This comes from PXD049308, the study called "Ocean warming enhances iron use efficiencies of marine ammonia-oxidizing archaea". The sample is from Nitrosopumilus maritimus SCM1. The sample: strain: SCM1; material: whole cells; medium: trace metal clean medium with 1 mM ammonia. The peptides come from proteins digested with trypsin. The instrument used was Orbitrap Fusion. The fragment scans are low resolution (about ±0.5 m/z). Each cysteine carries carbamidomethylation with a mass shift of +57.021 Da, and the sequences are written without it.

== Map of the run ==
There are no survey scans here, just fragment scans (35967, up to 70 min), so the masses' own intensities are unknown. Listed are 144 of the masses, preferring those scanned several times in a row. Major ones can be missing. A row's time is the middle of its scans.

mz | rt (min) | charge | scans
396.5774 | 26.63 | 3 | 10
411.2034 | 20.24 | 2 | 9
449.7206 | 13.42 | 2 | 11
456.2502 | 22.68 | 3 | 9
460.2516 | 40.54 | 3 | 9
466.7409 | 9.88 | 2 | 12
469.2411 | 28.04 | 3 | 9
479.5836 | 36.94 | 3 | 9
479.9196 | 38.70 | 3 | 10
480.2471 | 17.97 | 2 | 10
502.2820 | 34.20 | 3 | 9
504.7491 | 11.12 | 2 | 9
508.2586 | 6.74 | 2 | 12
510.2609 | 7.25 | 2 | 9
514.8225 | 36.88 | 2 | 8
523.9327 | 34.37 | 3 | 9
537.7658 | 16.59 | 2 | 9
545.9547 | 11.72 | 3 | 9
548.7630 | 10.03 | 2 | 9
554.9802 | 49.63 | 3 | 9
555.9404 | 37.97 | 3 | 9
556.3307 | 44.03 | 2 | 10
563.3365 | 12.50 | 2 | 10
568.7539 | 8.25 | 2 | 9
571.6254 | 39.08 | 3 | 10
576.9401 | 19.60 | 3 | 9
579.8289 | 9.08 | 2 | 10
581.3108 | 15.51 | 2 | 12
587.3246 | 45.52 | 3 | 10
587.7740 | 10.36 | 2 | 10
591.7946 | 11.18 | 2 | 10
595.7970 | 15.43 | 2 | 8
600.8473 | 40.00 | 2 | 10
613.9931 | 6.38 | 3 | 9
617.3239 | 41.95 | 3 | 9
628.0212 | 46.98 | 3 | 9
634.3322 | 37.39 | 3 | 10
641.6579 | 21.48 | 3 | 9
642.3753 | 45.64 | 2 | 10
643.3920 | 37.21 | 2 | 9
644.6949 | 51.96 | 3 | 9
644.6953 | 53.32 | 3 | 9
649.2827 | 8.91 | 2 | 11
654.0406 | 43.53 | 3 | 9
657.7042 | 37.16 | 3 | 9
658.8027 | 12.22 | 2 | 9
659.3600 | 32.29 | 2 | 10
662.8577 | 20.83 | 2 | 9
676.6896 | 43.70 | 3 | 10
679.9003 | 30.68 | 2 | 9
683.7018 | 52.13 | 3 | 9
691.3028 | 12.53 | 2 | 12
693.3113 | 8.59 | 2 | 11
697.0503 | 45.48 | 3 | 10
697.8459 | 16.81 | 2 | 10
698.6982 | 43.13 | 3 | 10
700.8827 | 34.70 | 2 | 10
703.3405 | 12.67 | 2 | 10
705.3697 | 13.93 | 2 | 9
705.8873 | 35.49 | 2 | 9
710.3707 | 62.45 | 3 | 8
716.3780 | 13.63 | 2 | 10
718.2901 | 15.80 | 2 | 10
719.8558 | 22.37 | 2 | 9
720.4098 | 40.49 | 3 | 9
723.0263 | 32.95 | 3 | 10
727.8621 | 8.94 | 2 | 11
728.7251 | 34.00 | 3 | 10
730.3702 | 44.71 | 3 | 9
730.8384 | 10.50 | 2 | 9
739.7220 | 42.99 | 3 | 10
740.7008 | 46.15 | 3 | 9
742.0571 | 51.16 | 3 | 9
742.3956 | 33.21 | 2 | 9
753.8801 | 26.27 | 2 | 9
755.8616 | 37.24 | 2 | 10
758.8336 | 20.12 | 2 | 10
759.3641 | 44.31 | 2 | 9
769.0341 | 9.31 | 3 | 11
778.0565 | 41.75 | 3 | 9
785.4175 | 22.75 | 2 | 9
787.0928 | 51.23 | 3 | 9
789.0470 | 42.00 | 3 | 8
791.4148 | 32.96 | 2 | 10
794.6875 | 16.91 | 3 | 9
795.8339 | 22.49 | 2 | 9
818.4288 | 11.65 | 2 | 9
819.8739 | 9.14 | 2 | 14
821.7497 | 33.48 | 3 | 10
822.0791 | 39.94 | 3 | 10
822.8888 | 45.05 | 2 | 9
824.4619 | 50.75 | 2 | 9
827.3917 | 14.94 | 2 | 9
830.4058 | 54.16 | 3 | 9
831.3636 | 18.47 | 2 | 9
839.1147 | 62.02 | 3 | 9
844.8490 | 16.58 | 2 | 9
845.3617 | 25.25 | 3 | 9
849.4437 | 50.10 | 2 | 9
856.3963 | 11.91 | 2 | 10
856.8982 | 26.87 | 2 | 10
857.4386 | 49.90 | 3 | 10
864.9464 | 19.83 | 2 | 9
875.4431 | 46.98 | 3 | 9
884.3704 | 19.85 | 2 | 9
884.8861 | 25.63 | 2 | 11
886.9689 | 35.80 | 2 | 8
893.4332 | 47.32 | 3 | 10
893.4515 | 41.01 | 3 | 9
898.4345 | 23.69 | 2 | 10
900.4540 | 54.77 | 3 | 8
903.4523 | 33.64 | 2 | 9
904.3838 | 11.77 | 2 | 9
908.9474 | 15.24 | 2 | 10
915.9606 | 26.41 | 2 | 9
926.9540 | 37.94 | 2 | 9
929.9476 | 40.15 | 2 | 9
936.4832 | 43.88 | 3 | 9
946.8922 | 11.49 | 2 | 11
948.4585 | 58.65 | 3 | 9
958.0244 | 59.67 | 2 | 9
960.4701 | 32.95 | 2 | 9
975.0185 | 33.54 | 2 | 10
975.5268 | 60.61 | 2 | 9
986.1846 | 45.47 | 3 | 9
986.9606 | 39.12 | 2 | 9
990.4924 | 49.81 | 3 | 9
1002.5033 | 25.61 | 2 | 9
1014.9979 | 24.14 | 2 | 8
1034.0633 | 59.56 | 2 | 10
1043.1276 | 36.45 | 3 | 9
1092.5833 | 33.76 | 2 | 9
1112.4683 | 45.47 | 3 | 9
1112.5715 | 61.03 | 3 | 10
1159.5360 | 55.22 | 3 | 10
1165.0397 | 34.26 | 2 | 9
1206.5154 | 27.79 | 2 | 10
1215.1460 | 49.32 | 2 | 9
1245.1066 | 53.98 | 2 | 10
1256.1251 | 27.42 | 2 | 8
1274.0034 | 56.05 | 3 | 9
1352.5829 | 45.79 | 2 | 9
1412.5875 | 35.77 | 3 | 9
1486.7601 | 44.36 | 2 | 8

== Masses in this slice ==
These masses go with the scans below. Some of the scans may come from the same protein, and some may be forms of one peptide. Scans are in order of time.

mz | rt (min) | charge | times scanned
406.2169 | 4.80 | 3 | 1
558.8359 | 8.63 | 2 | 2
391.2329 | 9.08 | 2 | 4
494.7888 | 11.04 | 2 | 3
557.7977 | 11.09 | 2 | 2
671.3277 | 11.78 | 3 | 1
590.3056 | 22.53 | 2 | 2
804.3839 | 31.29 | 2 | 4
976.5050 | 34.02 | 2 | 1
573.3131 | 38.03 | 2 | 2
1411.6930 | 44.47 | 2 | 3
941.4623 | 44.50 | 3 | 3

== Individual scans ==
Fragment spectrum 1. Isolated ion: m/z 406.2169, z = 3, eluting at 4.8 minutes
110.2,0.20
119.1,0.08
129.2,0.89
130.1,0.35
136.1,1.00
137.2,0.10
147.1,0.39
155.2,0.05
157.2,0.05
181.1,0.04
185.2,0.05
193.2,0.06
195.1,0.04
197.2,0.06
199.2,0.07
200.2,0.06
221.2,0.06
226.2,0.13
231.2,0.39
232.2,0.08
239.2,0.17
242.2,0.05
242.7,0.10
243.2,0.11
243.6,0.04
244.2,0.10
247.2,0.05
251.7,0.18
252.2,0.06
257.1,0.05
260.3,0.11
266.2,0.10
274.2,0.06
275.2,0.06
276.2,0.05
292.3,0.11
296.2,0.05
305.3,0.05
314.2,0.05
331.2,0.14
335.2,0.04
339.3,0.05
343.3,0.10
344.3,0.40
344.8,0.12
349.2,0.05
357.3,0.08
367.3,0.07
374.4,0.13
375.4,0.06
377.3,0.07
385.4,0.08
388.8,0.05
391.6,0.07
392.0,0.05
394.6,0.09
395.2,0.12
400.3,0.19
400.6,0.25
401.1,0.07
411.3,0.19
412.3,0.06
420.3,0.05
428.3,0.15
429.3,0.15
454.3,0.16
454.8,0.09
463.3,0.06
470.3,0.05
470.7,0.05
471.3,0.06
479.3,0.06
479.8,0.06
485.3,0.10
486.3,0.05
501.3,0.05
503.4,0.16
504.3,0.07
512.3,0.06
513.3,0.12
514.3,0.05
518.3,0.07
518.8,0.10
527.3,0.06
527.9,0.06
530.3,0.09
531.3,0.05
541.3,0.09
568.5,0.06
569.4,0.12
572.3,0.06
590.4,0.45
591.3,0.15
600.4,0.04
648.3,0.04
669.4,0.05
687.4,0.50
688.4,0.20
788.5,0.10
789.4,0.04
Fragment annotation: y1 +K (147.1) | y2 +L (260.3) | y3 +N (374.4) | y4 +E (503.4) | y5 +S (590.4) | y6 +P (687.4) | y6++ (344.3) | y7 +T (788.5) | y8++ +H (463.3) | b2 +YK (292.3) | b4 +HT (530.3) | b8++ (479.3) | y1-H2O (129.2) | y2-H2O (242.2) | y2-NH3 (243.2) | y3-NH3 (357.3) | y4-H2O (485.3) | b2-H2O (274.2) | b3-H2O (411.3) | b4-H2O (512.3) | b4-NH3 (513.3) | precursor-H2O+++ (400.3) | immonium H (110.2) | immonium Y (136.1) | y4 iso1 (504.3) | b4-NH3 iso1 (514.3) | y5 iso1 (591.3) | y6 iso1 (688.4) | y7 iso1 (789.4)
Leading candidate: YKHTPSENLK
ID confidence: 99%

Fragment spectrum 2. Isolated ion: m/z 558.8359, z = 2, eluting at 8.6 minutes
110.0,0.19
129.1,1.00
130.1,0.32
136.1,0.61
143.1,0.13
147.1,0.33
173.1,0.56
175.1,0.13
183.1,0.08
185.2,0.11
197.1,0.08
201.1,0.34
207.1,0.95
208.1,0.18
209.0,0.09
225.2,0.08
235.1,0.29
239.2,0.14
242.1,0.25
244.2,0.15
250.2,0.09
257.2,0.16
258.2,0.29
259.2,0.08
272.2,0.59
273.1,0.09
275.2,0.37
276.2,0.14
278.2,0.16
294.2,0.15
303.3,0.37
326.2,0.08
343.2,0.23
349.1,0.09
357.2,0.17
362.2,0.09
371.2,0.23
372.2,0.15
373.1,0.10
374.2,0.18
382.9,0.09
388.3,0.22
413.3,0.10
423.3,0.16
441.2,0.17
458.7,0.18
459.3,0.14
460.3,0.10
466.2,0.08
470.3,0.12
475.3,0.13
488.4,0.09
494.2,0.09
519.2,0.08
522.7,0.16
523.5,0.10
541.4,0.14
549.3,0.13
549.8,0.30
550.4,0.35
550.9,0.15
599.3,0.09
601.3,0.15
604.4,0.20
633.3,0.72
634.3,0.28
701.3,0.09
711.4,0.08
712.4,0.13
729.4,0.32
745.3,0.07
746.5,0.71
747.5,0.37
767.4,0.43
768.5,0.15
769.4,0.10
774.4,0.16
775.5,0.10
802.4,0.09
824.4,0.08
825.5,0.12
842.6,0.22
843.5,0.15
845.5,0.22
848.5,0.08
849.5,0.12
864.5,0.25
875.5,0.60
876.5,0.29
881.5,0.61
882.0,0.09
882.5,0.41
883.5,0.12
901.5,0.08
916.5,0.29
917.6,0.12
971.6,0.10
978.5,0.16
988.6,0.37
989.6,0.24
Fragment annotation: y1 +K (147.1) | y2 +Q (275.2) | y3 +I (388.3) | y7 (774.4) | y8 +T (875.5) | y9 +L (988.6) | b2 +KL (242.1) | b3 +T (343.2) | b7 (729.4) | b8 +I (842.6) | y1-H2O (129.1) | y2-H2O (257.2) | y2-NH3 (258.2) | y3-NH3 (371.2) | b2-NH3 (225.2) | b3-NH3 (326.2) | b4-NH3 (413.3) | b6-NH3 (599.3) | b7-H2O (711.4) | b7-NH3 (712.4) | b8-H2O (824.4) | b8-NH3 (825.5) | y5-NH3 or b5-H2O (541.4) | precursor-H2O++ (549.8) | b8 iso1 (843.5) | y8 iso1 (876.5) | y9 iso1 (989.6)
Leading candidate: KLTSEGIIQK
ID confidence: 99%

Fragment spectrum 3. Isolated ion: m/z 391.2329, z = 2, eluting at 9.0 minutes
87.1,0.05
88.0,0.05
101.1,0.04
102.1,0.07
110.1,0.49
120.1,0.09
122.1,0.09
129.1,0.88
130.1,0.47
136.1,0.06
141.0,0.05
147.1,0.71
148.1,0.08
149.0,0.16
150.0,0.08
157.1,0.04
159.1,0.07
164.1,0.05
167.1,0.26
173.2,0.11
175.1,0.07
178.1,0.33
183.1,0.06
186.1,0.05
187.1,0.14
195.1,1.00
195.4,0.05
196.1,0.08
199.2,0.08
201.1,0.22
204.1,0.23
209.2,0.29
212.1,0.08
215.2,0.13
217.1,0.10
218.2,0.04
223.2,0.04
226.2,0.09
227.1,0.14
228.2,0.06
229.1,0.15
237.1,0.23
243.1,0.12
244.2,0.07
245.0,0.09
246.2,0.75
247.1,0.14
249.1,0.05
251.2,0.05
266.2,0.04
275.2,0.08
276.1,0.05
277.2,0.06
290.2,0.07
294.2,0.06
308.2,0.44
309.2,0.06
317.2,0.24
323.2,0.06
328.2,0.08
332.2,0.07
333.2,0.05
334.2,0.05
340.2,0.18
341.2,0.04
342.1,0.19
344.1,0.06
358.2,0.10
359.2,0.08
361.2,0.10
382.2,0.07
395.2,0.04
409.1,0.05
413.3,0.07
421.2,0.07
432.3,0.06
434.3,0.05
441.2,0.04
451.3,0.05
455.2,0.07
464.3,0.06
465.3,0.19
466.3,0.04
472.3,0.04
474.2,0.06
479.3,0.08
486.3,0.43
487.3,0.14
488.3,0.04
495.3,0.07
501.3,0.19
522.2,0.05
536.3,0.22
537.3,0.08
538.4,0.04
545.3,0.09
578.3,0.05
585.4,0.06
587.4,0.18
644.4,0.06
Fragment annotation: y1 +K (147.1) | y2 +V (246.2) | y3 +D (361.2) | y4 +L (474.2) | y5 +L (587.4) | b2 +GH (195.1) | b3 +L (308.2) | b4 +L (421.2) | b5 +D (536.3) | y1-H2O (129.1) | b3-H2O (290.2) | a2 (167.1) | immonium H (110.1) | b5 iso1 (537.3)
Leading candidate: GHLLDVK
ID confidence: 98%

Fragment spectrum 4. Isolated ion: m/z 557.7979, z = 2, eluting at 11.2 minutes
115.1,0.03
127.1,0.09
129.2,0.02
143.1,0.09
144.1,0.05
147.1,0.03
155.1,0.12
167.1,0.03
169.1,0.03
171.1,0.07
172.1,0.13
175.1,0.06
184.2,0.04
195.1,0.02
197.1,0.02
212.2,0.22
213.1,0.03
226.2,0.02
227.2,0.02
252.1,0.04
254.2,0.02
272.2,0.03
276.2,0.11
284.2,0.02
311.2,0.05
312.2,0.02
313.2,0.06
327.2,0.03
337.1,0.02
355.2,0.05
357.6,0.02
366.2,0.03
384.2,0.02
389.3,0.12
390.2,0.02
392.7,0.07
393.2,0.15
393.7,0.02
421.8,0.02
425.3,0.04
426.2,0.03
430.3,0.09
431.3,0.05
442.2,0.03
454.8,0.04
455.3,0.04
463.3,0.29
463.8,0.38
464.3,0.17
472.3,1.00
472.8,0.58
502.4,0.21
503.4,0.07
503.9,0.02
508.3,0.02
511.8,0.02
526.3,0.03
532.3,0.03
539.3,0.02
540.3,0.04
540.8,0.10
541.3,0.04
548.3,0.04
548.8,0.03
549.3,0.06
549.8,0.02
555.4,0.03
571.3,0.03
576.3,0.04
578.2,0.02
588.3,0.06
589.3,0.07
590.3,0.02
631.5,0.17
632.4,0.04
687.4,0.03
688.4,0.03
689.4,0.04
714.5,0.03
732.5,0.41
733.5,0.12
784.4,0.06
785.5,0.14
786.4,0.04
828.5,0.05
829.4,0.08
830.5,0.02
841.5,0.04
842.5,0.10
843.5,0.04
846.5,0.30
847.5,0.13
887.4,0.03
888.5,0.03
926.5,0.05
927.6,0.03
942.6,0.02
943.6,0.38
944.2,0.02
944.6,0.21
Fragment annotation: y1 +R (175.1) | y2 +T (276.2) | y3 +I (389.3) | y4 +L (502.4) | y5 +E (631.5) | y6 +T (732.5) | y7 +N (846.5) | y8 +P (943.6) | y8++ (472.3) | b2 +GN (172.1) | y6-H2O (714.5) | y7-H2O (828.5) | y7-NH3 (829.4) | y8-NH3 (926.5) | y8-H2O++ (463.3) | b2-NH3 (155.1) | b3-NH3 (252.1) | b4-NH3 (366.2) | y3 iso1 (390.2) | y4 iso1 (503.4) | y5 iso1 (632.4) | y6 iso1 (733.5) | y7-NH3 iso1 (830.5) | y7 iso1 (847.5) | y8-NH3 iso1 (927.6)
Leading candidate: GNPNTELITR
ID confidence: 99%

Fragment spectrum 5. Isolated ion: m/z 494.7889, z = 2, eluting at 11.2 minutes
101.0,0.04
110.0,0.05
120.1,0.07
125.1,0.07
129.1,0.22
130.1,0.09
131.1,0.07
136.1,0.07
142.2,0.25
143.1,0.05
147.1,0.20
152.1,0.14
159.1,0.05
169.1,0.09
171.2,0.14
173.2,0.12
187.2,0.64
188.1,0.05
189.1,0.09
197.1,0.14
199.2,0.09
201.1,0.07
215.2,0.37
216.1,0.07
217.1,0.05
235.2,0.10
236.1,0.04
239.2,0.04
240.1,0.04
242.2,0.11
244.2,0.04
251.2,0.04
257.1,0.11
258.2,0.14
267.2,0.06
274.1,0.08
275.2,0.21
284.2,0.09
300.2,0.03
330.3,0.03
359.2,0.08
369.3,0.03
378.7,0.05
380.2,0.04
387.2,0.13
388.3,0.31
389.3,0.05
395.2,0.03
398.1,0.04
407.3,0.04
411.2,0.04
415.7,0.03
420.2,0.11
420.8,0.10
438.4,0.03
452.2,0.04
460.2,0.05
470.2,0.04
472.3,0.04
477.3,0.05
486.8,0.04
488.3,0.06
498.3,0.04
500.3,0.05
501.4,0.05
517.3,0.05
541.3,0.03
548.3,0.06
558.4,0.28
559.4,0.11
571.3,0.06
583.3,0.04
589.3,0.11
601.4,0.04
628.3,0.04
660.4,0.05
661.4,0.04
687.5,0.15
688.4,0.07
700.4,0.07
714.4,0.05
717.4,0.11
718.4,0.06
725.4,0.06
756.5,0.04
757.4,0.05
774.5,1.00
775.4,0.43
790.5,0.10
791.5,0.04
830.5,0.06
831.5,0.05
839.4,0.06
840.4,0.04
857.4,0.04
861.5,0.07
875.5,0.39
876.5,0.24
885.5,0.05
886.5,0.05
Compared with scan 2, the neutral mass is about 128.09 Da lighter. Recurring here: scan 2's y1, y2, y3, y7 and y8. Shifted by that mass: that scan's b3 to 215.2 (b2 here), b7 to 601.4 (b6 here), b8 to 714.4 (b7 here).
Fragment annotation: y1 +K (147.1) | y2 +Q (275.2) | y3 +I (388.3) | y4 +I (501.4) | y5 +G (558.4) | y6 +E (687.5) | y7 +S (774.5) | y8 +T (875.5) | b2 +LT (215.2) | b5 +SEG (488.3) | b6 +I (601.4) | b7 +I (714.4) | y1-H2O (129.1) | y2-H2O (257.1) | y2-NH3 (258.2) | y7-H2O (756.5) | b2-H2O (197.1) | b3-H2O (284.2) | b5-H2O (470.2) | b6-H2O (583.3) | a2 (187.2) | a3 (274.1) | y3 iso1 (389.3) | y5 iso1 (559.4) | y6 iso1 (688.4) | y7 iso1 (775.4) | y8 iso1 (876.5)
Leading candidate: LTSEGIIQK
ID confidence: 99%

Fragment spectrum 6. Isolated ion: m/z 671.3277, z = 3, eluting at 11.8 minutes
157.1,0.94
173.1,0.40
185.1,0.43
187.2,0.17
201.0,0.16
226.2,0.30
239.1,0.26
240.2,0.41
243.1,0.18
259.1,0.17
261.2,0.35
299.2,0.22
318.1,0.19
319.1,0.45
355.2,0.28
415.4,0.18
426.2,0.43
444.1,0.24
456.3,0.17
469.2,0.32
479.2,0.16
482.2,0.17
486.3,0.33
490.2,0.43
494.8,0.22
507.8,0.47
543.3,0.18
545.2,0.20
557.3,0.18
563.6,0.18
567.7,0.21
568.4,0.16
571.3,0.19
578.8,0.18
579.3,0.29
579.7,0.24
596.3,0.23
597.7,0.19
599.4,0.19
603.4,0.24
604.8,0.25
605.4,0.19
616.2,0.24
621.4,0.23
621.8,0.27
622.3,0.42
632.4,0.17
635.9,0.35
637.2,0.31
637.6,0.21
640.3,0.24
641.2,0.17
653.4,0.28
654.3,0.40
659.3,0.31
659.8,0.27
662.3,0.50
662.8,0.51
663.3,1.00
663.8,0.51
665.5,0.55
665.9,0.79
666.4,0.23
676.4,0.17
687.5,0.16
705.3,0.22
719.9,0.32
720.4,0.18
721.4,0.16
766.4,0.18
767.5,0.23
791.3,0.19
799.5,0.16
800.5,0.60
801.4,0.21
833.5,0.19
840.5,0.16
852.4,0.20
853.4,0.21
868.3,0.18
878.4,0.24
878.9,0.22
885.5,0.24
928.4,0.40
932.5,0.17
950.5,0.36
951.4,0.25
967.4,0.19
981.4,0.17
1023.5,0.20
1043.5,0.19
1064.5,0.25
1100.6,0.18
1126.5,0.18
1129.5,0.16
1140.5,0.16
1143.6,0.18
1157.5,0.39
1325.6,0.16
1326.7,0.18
Fragment annotation: y2 +NK (261.2) | y4 +PQ (486.3) | y8++ (507.8) | y9 +D (1129.5) | y11 +PV (1325.6) | y11++ (663.3) | y12++ +L (719.9) | y15++ +DAM (878.4) | b6 (687.5) | y7-H2O (833.5) | b2-H2O (239.1) | b3-NH3 (355.2) | b7-H2O (766.4) | y7++ or b4-NH3 (426.2) | precursor-H2O+++ (665.5)
Leading candidate: QKDAMLPVDYHNNPQNK
ID confidence: 99%

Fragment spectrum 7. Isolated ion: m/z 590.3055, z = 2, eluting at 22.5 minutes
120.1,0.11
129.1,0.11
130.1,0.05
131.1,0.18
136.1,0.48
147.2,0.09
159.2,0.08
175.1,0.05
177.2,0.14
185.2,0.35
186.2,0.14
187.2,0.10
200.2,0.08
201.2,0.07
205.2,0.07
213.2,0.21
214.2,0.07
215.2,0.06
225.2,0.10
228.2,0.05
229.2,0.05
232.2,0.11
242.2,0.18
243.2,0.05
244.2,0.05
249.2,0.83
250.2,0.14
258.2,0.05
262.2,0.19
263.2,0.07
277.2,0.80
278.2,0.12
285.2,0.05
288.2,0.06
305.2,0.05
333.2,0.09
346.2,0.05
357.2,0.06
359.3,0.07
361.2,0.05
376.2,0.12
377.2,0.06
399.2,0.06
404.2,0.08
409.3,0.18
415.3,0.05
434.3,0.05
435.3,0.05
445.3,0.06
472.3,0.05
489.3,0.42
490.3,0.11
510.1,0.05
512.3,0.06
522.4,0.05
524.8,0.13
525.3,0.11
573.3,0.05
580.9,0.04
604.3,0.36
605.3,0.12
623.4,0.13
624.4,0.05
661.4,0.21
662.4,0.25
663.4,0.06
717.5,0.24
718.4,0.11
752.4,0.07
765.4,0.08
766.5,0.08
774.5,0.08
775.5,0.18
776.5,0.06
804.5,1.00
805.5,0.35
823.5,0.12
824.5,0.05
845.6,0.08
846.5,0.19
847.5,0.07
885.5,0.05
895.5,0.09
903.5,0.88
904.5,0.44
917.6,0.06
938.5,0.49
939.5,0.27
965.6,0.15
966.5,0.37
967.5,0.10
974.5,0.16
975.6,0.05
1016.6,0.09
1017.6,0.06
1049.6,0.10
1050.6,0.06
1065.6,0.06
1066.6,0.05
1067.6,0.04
Fragment annotation: y1 +R (175.1) | y2 +G (232.2) | y3 +E (361.2) | y5 +GA (489.3) | y6 +D (604.3) | y7 +L (717.5) | y8 +S (804.5) | y9 +V (903.5) | y10 +L (1016.6) | b2 +YL (277.2) | b3 +V (376.2) | y4-NH3 (415.3) | y5-NH3 (472.3) | y9-H2O (885.5) | b4-H2O (445.3) | a2 (249.2) | a4 (435.3) | y5 iso1 (490.3) | y6 iso1 (605.3) | y7 iso1 (718.4) | y8 iso1 (805.5) | y9 iso1 (904.5) | y10 iso1 (1017.6)
Leading candidate: YLVSLDGAEGR
ID confidence: 99%

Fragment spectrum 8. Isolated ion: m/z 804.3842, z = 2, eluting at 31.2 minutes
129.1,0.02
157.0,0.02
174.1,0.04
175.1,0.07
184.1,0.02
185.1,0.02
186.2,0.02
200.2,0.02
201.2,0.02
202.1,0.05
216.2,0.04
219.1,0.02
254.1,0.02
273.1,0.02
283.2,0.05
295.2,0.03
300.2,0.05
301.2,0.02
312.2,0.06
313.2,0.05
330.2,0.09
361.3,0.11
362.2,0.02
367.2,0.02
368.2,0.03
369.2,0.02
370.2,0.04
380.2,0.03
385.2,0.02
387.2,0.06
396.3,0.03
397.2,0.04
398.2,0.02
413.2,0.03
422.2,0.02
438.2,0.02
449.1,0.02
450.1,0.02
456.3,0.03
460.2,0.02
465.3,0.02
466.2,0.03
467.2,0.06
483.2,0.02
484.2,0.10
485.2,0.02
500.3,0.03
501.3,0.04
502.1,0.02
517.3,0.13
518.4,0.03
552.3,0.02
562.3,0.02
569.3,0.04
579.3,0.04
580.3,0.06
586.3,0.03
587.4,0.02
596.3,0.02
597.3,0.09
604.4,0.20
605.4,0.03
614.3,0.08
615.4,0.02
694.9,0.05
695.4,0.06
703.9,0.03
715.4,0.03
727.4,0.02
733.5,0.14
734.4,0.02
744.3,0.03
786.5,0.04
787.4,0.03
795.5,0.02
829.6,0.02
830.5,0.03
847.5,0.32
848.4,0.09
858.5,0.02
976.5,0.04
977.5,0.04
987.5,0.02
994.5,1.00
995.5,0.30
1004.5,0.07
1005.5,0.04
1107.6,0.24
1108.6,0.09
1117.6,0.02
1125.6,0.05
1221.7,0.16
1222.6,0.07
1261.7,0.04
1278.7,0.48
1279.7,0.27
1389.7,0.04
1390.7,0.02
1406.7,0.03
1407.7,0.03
Fragment annotation: y1 +R (175.1) | y2 +W (361.3) | y4 +GV (517.3) | y5 +S (604.4) | y6 +E (733.5) | y7 +N (847.5) | y8 +F (994.5) | y9 +I (1107.6) | y10 +N (1221.7) | y11 +G (1278.7) | y12 +Q (1406.7) | y12++ (703.9) | b2 +NS (202.1) | b3 +Q (330.2) | b4 +G (387.2) | b5 +N (501.3) | b6 +I (614.3) | b9 +FNE (1004.5) | y4-NH3 (500.3) | y6-H2O (715.4) | y7-NH3 (830.5) | y11-NH3 (1261.7) | y12-NH3 (1389.7) | b3-H2O (312.2) | b4-NH3 (370.2) | b5-H2O (483.2) | b5-NH3 (484.2) | b6-H2O (596.3) | b6-NH3 (597.3) | b7-NH3 (744.3) | b8-NH3 (858.5) | b9-NH3 (987.5) | a2 (174.1) | y2 iso1 (362.2) | b5-NH3 iso1 (485.2) | y4 iso1 (518.4) | y5 iso1 (605.4) | b6 iso1 (615.4) | y6 iso1 (734.4) | y7 iso1 (848.4) | y8 iso1 (995.5) | b9 iso1 (1005.5) | y9 iso1 (1108.6) | y10 iso1 (1222.6) | y11 iso1 (1279.7) | y12-NH3 iso1 (1390.7)
Leading candidate: NSQGNIFNESGVWR
ID confidence: 99%

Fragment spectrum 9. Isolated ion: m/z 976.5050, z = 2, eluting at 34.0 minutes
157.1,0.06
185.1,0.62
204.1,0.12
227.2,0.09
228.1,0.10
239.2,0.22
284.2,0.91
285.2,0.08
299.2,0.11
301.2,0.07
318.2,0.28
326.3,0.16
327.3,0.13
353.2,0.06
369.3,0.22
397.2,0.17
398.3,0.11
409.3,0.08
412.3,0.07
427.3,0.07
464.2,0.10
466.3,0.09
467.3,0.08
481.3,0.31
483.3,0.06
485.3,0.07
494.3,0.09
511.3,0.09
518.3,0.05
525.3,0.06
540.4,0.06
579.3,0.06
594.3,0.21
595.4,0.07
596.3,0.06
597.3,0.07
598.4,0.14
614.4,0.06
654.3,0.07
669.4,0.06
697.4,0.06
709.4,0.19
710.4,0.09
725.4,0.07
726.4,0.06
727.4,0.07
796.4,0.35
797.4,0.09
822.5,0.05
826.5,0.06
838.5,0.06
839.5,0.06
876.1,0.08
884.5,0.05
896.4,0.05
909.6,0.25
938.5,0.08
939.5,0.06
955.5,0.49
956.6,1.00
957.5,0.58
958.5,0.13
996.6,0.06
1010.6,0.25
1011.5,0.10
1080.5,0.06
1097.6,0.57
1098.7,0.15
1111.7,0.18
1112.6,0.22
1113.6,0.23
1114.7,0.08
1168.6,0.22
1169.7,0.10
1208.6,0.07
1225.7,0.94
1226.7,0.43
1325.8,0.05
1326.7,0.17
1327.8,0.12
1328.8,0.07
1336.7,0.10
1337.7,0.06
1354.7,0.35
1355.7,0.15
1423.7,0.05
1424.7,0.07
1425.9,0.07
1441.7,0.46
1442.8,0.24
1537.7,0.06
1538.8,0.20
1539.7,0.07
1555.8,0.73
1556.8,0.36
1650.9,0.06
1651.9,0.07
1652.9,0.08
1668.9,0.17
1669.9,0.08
Fragment annotation: y2 +GK (204.1) | y3 +N (318.2) | y4 +Y (481.3) | y5 +L (594.3) | y6 +D (709.4) | y7 +S (796.4) | y8 +L (909.6) | y9 +T (1010.6) | y10 +S (1097.6) | y11 +A (1168.6) | y12 +G (1225.7) | y13 +E (1354.7) | y14 +S (1441.7) | y15 +N (1555.8) | y16 +I (1668.9) | y17++ +V (884.5) | b2 +IA (185.1) | b3 +V (284.2) | b4 +I (397.2) | b5 +N (511.3) | b6 +S (598.4) | b7 +E (727.4) | y3-NH3 (301.2) | y4-NH3 (464.2) | y10-NH3 (1080.5) | y10-H2O++ (540.4) | y12-NH3 (1208.6) | y13-H2O (1336.7) | y14-H2O (1423.7) | y14-NH3 (1424.7) | y15-H2O (1537.7) | y15-NH3 (1538.8) | y16-H2O (1650.9) | b5-NH3 (494.3) | b9-NH3 (838.5) | a2 (157.1) | a4 (369.3) | a5 (483.3) | y5 iso1 (595.4) | y7 iso1 (797.4) | y9 iso1 (1011.5) | y10 iso1 (1098.7) | y11 iso1 (1169.7) | y12 iso1 (1226.7) | y13 iso1 (1355.7) | y14-NH3 iso1 (1425.9) | y14 iso1 (1442.8) | y15-NH3 iso1 (1539.7) | y15 iso1 (1556.8) | y16 iso1 (1669.9)
Leading candidate: IAVINSEGASTLSDLYNGK
ID confidence: 99%

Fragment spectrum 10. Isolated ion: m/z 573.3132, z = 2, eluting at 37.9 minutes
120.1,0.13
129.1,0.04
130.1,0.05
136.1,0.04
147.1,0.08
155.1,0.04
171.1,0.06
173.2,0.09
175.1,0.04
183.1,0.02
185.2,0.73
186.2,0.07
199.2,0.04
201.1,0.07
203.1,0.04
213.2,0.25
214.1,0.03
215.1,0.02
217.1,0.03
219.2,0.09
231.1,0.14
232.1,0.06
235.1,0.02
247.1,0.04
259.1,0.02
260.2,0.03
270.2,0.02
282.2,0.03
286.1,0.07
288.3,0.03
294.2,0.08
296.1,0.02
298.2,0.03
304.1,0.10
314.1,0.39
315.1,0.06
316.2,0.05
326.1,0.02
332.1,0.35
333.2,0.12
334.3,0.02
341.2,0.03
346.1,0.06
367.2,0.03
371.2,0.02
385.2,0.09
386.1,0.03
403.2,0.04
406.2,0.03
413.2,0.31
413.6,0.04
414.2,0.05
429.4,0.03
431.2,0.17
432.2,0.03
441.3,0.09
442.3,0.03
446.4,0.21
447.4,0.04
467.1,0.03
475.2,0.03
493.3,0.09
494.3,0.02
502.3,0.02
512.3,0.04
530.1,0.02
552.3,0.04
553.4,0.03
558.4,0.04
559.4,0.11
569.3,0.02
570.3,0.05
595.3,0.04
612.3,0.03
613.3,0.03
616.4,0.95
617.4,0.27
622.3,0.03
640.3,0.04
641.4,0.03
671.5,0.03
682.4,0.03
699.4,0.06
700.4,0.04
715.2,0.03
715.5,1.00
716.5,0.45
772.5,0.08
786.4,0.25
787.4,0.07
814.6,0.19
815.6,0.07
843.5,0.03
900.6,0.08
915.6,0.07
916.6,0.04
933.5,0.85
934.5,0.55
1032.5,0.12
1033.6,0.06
Fragment annotation: y1 +R (175.1) | y2 +G (232.1) | y3 +T (333.2) | y4 +L (446.4) | y5 +I (559.4) | y6 +G (616.4) | y7 +V (715.5) | y8 +V (814.6) | y9 +T (915.6) | b2 +DD (231.1) | b3 +T (332.1) | b4 +V (431.2) | b7 +VGI (700.4) | b2-H2O (213.2) | b3-H2O (314.1) | b4-H2O (413.2) | b5-H2O (512.3) | b6-H2O (569.3) | b7-H2O (682.4) | a2 (203.1) | a3 (304.1) | a4 (403.2) | a5 (502.3) | b4 iso1 (432.2) | y4 iso1 (447.4) | y6 iso1 (617.4) | y7 iso1 (716.5) | y8 iso1 (815.6) | y9 iso1 (916.6)
Leading candidate: DDTVVGILTGR
ID confidence: 99%

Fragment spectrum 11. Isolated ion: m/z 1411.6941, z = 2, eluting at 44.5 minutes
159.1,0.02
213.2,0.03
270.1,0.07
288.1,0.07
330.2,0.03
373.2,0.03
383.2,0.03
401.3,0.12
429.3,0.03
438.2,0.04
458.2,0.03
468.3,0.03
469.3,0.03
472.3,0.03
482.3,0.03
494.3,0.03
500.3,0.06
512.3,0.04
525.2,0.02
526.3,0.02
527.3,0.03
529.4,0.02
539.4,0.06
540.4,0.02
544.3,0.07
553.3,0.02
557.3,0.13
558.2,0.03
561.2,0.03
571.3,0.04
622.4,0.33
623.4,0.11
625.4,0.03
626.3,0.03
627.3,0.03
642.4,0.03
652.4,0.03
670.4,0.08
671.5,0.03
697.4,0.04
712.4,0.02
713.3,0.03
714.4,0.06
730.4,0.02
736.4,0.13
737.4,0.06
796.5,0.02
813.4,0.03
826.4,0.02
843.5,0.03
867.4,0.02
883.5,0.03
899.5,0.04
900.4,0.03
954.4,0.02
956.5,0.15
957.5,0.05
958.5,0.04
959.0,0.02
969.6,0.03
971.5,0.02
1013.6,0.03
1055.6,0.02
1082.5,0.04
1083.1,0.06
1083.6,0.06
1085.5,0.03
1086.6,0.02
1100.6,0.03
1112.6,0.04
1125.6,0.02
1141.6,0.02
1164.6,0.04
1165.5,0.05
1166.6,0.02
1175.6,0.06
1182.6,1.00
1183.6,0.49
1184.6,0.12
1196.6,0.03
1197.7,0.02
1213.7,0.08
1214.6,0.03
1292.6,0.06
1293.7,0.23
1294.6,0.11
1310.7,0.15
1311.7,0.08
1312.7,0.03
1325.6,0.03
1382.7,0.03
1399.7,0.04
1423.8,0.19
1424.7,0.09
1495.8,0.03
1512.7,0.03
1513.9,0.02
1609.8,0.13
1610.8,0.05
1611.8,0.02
Fragment annotation: y4 (438.2) | y6 +PS (622.4) | y7 +N (736.4) | y8 +Y (899.5) | y9 +G (956.5) | y10 +E (1085.5) | y11 +P (1182.6) | y12 +Q (1310.7) | y13 +L (1423.8) | y13++ (712.4) | y14 +W (1609.8) | b3 +ASE (288.1) | b4 +L (401.3) | b5 +V (500.3) | b6 +G (557.3) | b7 +I (670.4) | b11 (1100.6) | b12 +L (1213.7) | b13 +W (1399.7) | y11-H2O (1164.6) | y11-NH3 (1165.5) | y12-H2O (1292.6) | y12-NH3 (1293.7) | b3-H2O (270.1) | b4-H2O (383.2) | b5-H2O (482.3) | b6-H2O (539.4) | b7-H2O (652.4) | b10-NH3 (969.6) | b11-H2O (1082.5) | b11-NH3 (1083.6) | b12-NH3 (1196.6) | b13-NH3 (1382.7) | b14-NH3 (1495.8) | a4 (373.2) | a5 (472.3) | a6 (529.4) | a7 (642.4) | a9 (843.5) | b6 iso1 (558.2) | y6 iso1 (623.4) | b7 iso1 (671.5) | y7 iso1 (737.4) | y9 iso1 (957.5) | y10 iso1 (1086.6) | y11-NH3 iso1 (1166.6) | y11 iso1 (1183.6) | b12-NH3 iso1 (1197.7) | b12 iso1 (1214.6) | y12-NH3 iso1 (1294.6) | y12 iso1 (1311.7) | y13 iso1 (1424.7) | y14 iso1 (1610.8)
Leading candidate: ASELVGISNDNLWLQPEGYNPSGSFK
ID confidence: 99%

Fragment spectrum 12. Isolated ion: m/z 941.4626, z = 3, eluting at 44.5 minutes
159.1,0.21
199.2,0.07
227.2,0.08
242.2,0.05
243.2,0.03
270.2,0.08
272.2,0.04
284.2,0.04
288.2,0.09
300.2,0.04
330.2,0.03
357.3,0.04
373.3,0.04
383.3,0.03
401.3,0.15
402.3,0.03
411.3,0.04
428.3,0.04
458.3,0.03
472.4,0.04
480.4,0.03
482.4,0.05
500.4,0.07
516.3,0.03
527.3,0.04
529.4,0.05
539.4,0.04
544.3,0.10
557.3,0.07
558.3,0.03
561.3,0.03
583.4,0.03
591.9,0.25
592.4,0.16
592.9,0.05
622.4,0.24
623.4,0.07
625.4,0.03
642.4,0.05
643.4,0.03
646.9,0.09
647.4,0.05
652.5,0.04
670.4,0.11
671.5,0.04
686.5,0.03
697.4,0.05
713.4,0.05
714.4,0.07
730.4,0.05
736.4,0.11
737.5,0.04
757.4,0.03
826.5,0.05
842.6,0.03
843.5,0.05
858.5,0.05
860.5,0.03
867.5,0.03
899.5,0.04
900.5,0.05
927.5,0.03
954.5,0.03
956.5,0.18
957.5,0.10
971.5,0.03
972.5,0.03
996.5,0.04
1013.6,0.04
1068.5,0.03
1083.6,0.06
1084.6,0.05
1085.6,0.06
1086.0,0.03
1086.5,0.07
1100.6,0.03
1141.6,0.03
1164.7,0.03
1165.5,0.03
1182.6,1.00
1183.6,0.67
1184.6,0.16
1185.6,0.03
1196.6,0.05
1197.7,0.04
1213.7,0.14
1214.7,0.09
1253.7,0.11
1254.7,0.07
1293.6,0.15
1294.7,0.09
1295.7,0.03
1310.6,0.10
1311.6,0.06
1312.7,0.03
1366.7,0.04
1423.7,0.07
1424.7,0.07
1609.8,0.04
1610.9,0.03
The same neutral mass as scan 11, at another charge and at about the same time. Recurring here: scan 11's y7, y8, y9, y10, y11, y12, y13 and y14.
Fragment annotation: y6 (622.4) | y7 +N (736.4) | y8 +Y (899.5) | y9 +G (956.5) | y10 +E (1085.6) | y11 +P (1182.6) | y11++ (591.9) | y12 +Q (1310.6) | y13 +L (1423.7) | y14 +W (1609.8) | b3 +ASE (288.2) | b4 +L (401.3) | b5 +V (500.4) | b6 +G (557.3) | b7 +I (670.4) | b8 +S (757.4) | b11 +NDN (1100.6) | b12 +L (1213.7) | y11-H2O (1164.7) | y11-NH3 (1165.5) | y12-NH3 (1293.6) | b3-H2O (270.2) | b4-H2O (383.3) | b5-H2O (482.4) | b6-H2O (539.4) | b7-H2O (652.5) | b11-NH3 (1083.6) | b12-NH3 (1196.6) | a4 (373.3) | a5 (472.4) | a6 (529.4) | b4 iso1 (402.3) | b6 iso1 (558.3) | y6 iso1 (623.4) | b7 iso1 (671.5) | y7 iso1 (737.5) | y9 iso1 (957.5) | b11-NH3 iso1 (1084.6) | y11 iso1 (1183.6) | b12-NH3 iso1 (1197.7) | b12 iso1 (1214.7) | y12-NH3 iso1 (1294.7) | y12 iso1 (1311.6) | y13 iso1 (1424.7) | y14 iso1 (1610.9)
Leading candidate: ASELVGISNDNLWLQPEGYNPSGSFK
ID confidence: 99%

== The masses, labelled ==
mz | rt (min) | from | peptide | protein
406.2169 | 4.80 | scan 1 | YKHTPSENLK | Threonine synthase (A9A5L8)
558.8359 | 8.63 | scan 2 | KLTSEGIIQK | Threonine synthase (A9A5L8)
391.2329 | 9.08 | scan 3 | GHLLDVK | Threonine synthase (A9A5L8)
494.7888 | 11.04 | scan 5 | LTSEGIIQK | Threonine synthase (A9A5L8)
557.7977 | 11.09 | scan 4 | GNPNTELITR | Threonine synthase (A9A5L8)
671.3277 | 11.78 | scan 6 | QKDAMLPVDYHNNPQNK | Threonine synthase (A9A5L8)
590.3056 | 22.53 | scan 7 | YLVSLDGAEGR | Threonine synthase (A9A5L8)
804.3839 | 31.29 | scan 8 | NSQGNIFNESGVWR | Threonine synthase (A9A5L8)
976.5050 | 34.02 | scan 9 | IAVINSEGASTLSDLYNGK | Threonine synthase (A9A5L8)
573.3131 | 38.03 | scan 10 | DDTVVGILTGR | Threonine synthase (A9A5L8)
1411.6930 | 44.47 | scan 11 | ASELVGISNDNLWLQPEGYNPSGSFK | Threonine synthase (A9A5L8)
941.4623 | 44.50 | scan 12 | ASELVGISNDNLWLQPEGYNPSGSFK | Threonine synthase (A9A5L8)

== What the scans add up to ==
- Scans 1, 2, 3, 4, 5, 6, 7, 8, 9, 10, 11 and 12: 11 peptides of Threonine synthase (Nmar_0833, A9A5L8). These scans cover residues 30-46, 54-67, 88-98, 108-133, 287-305, 316-325 and 401-438 of its 445 residues.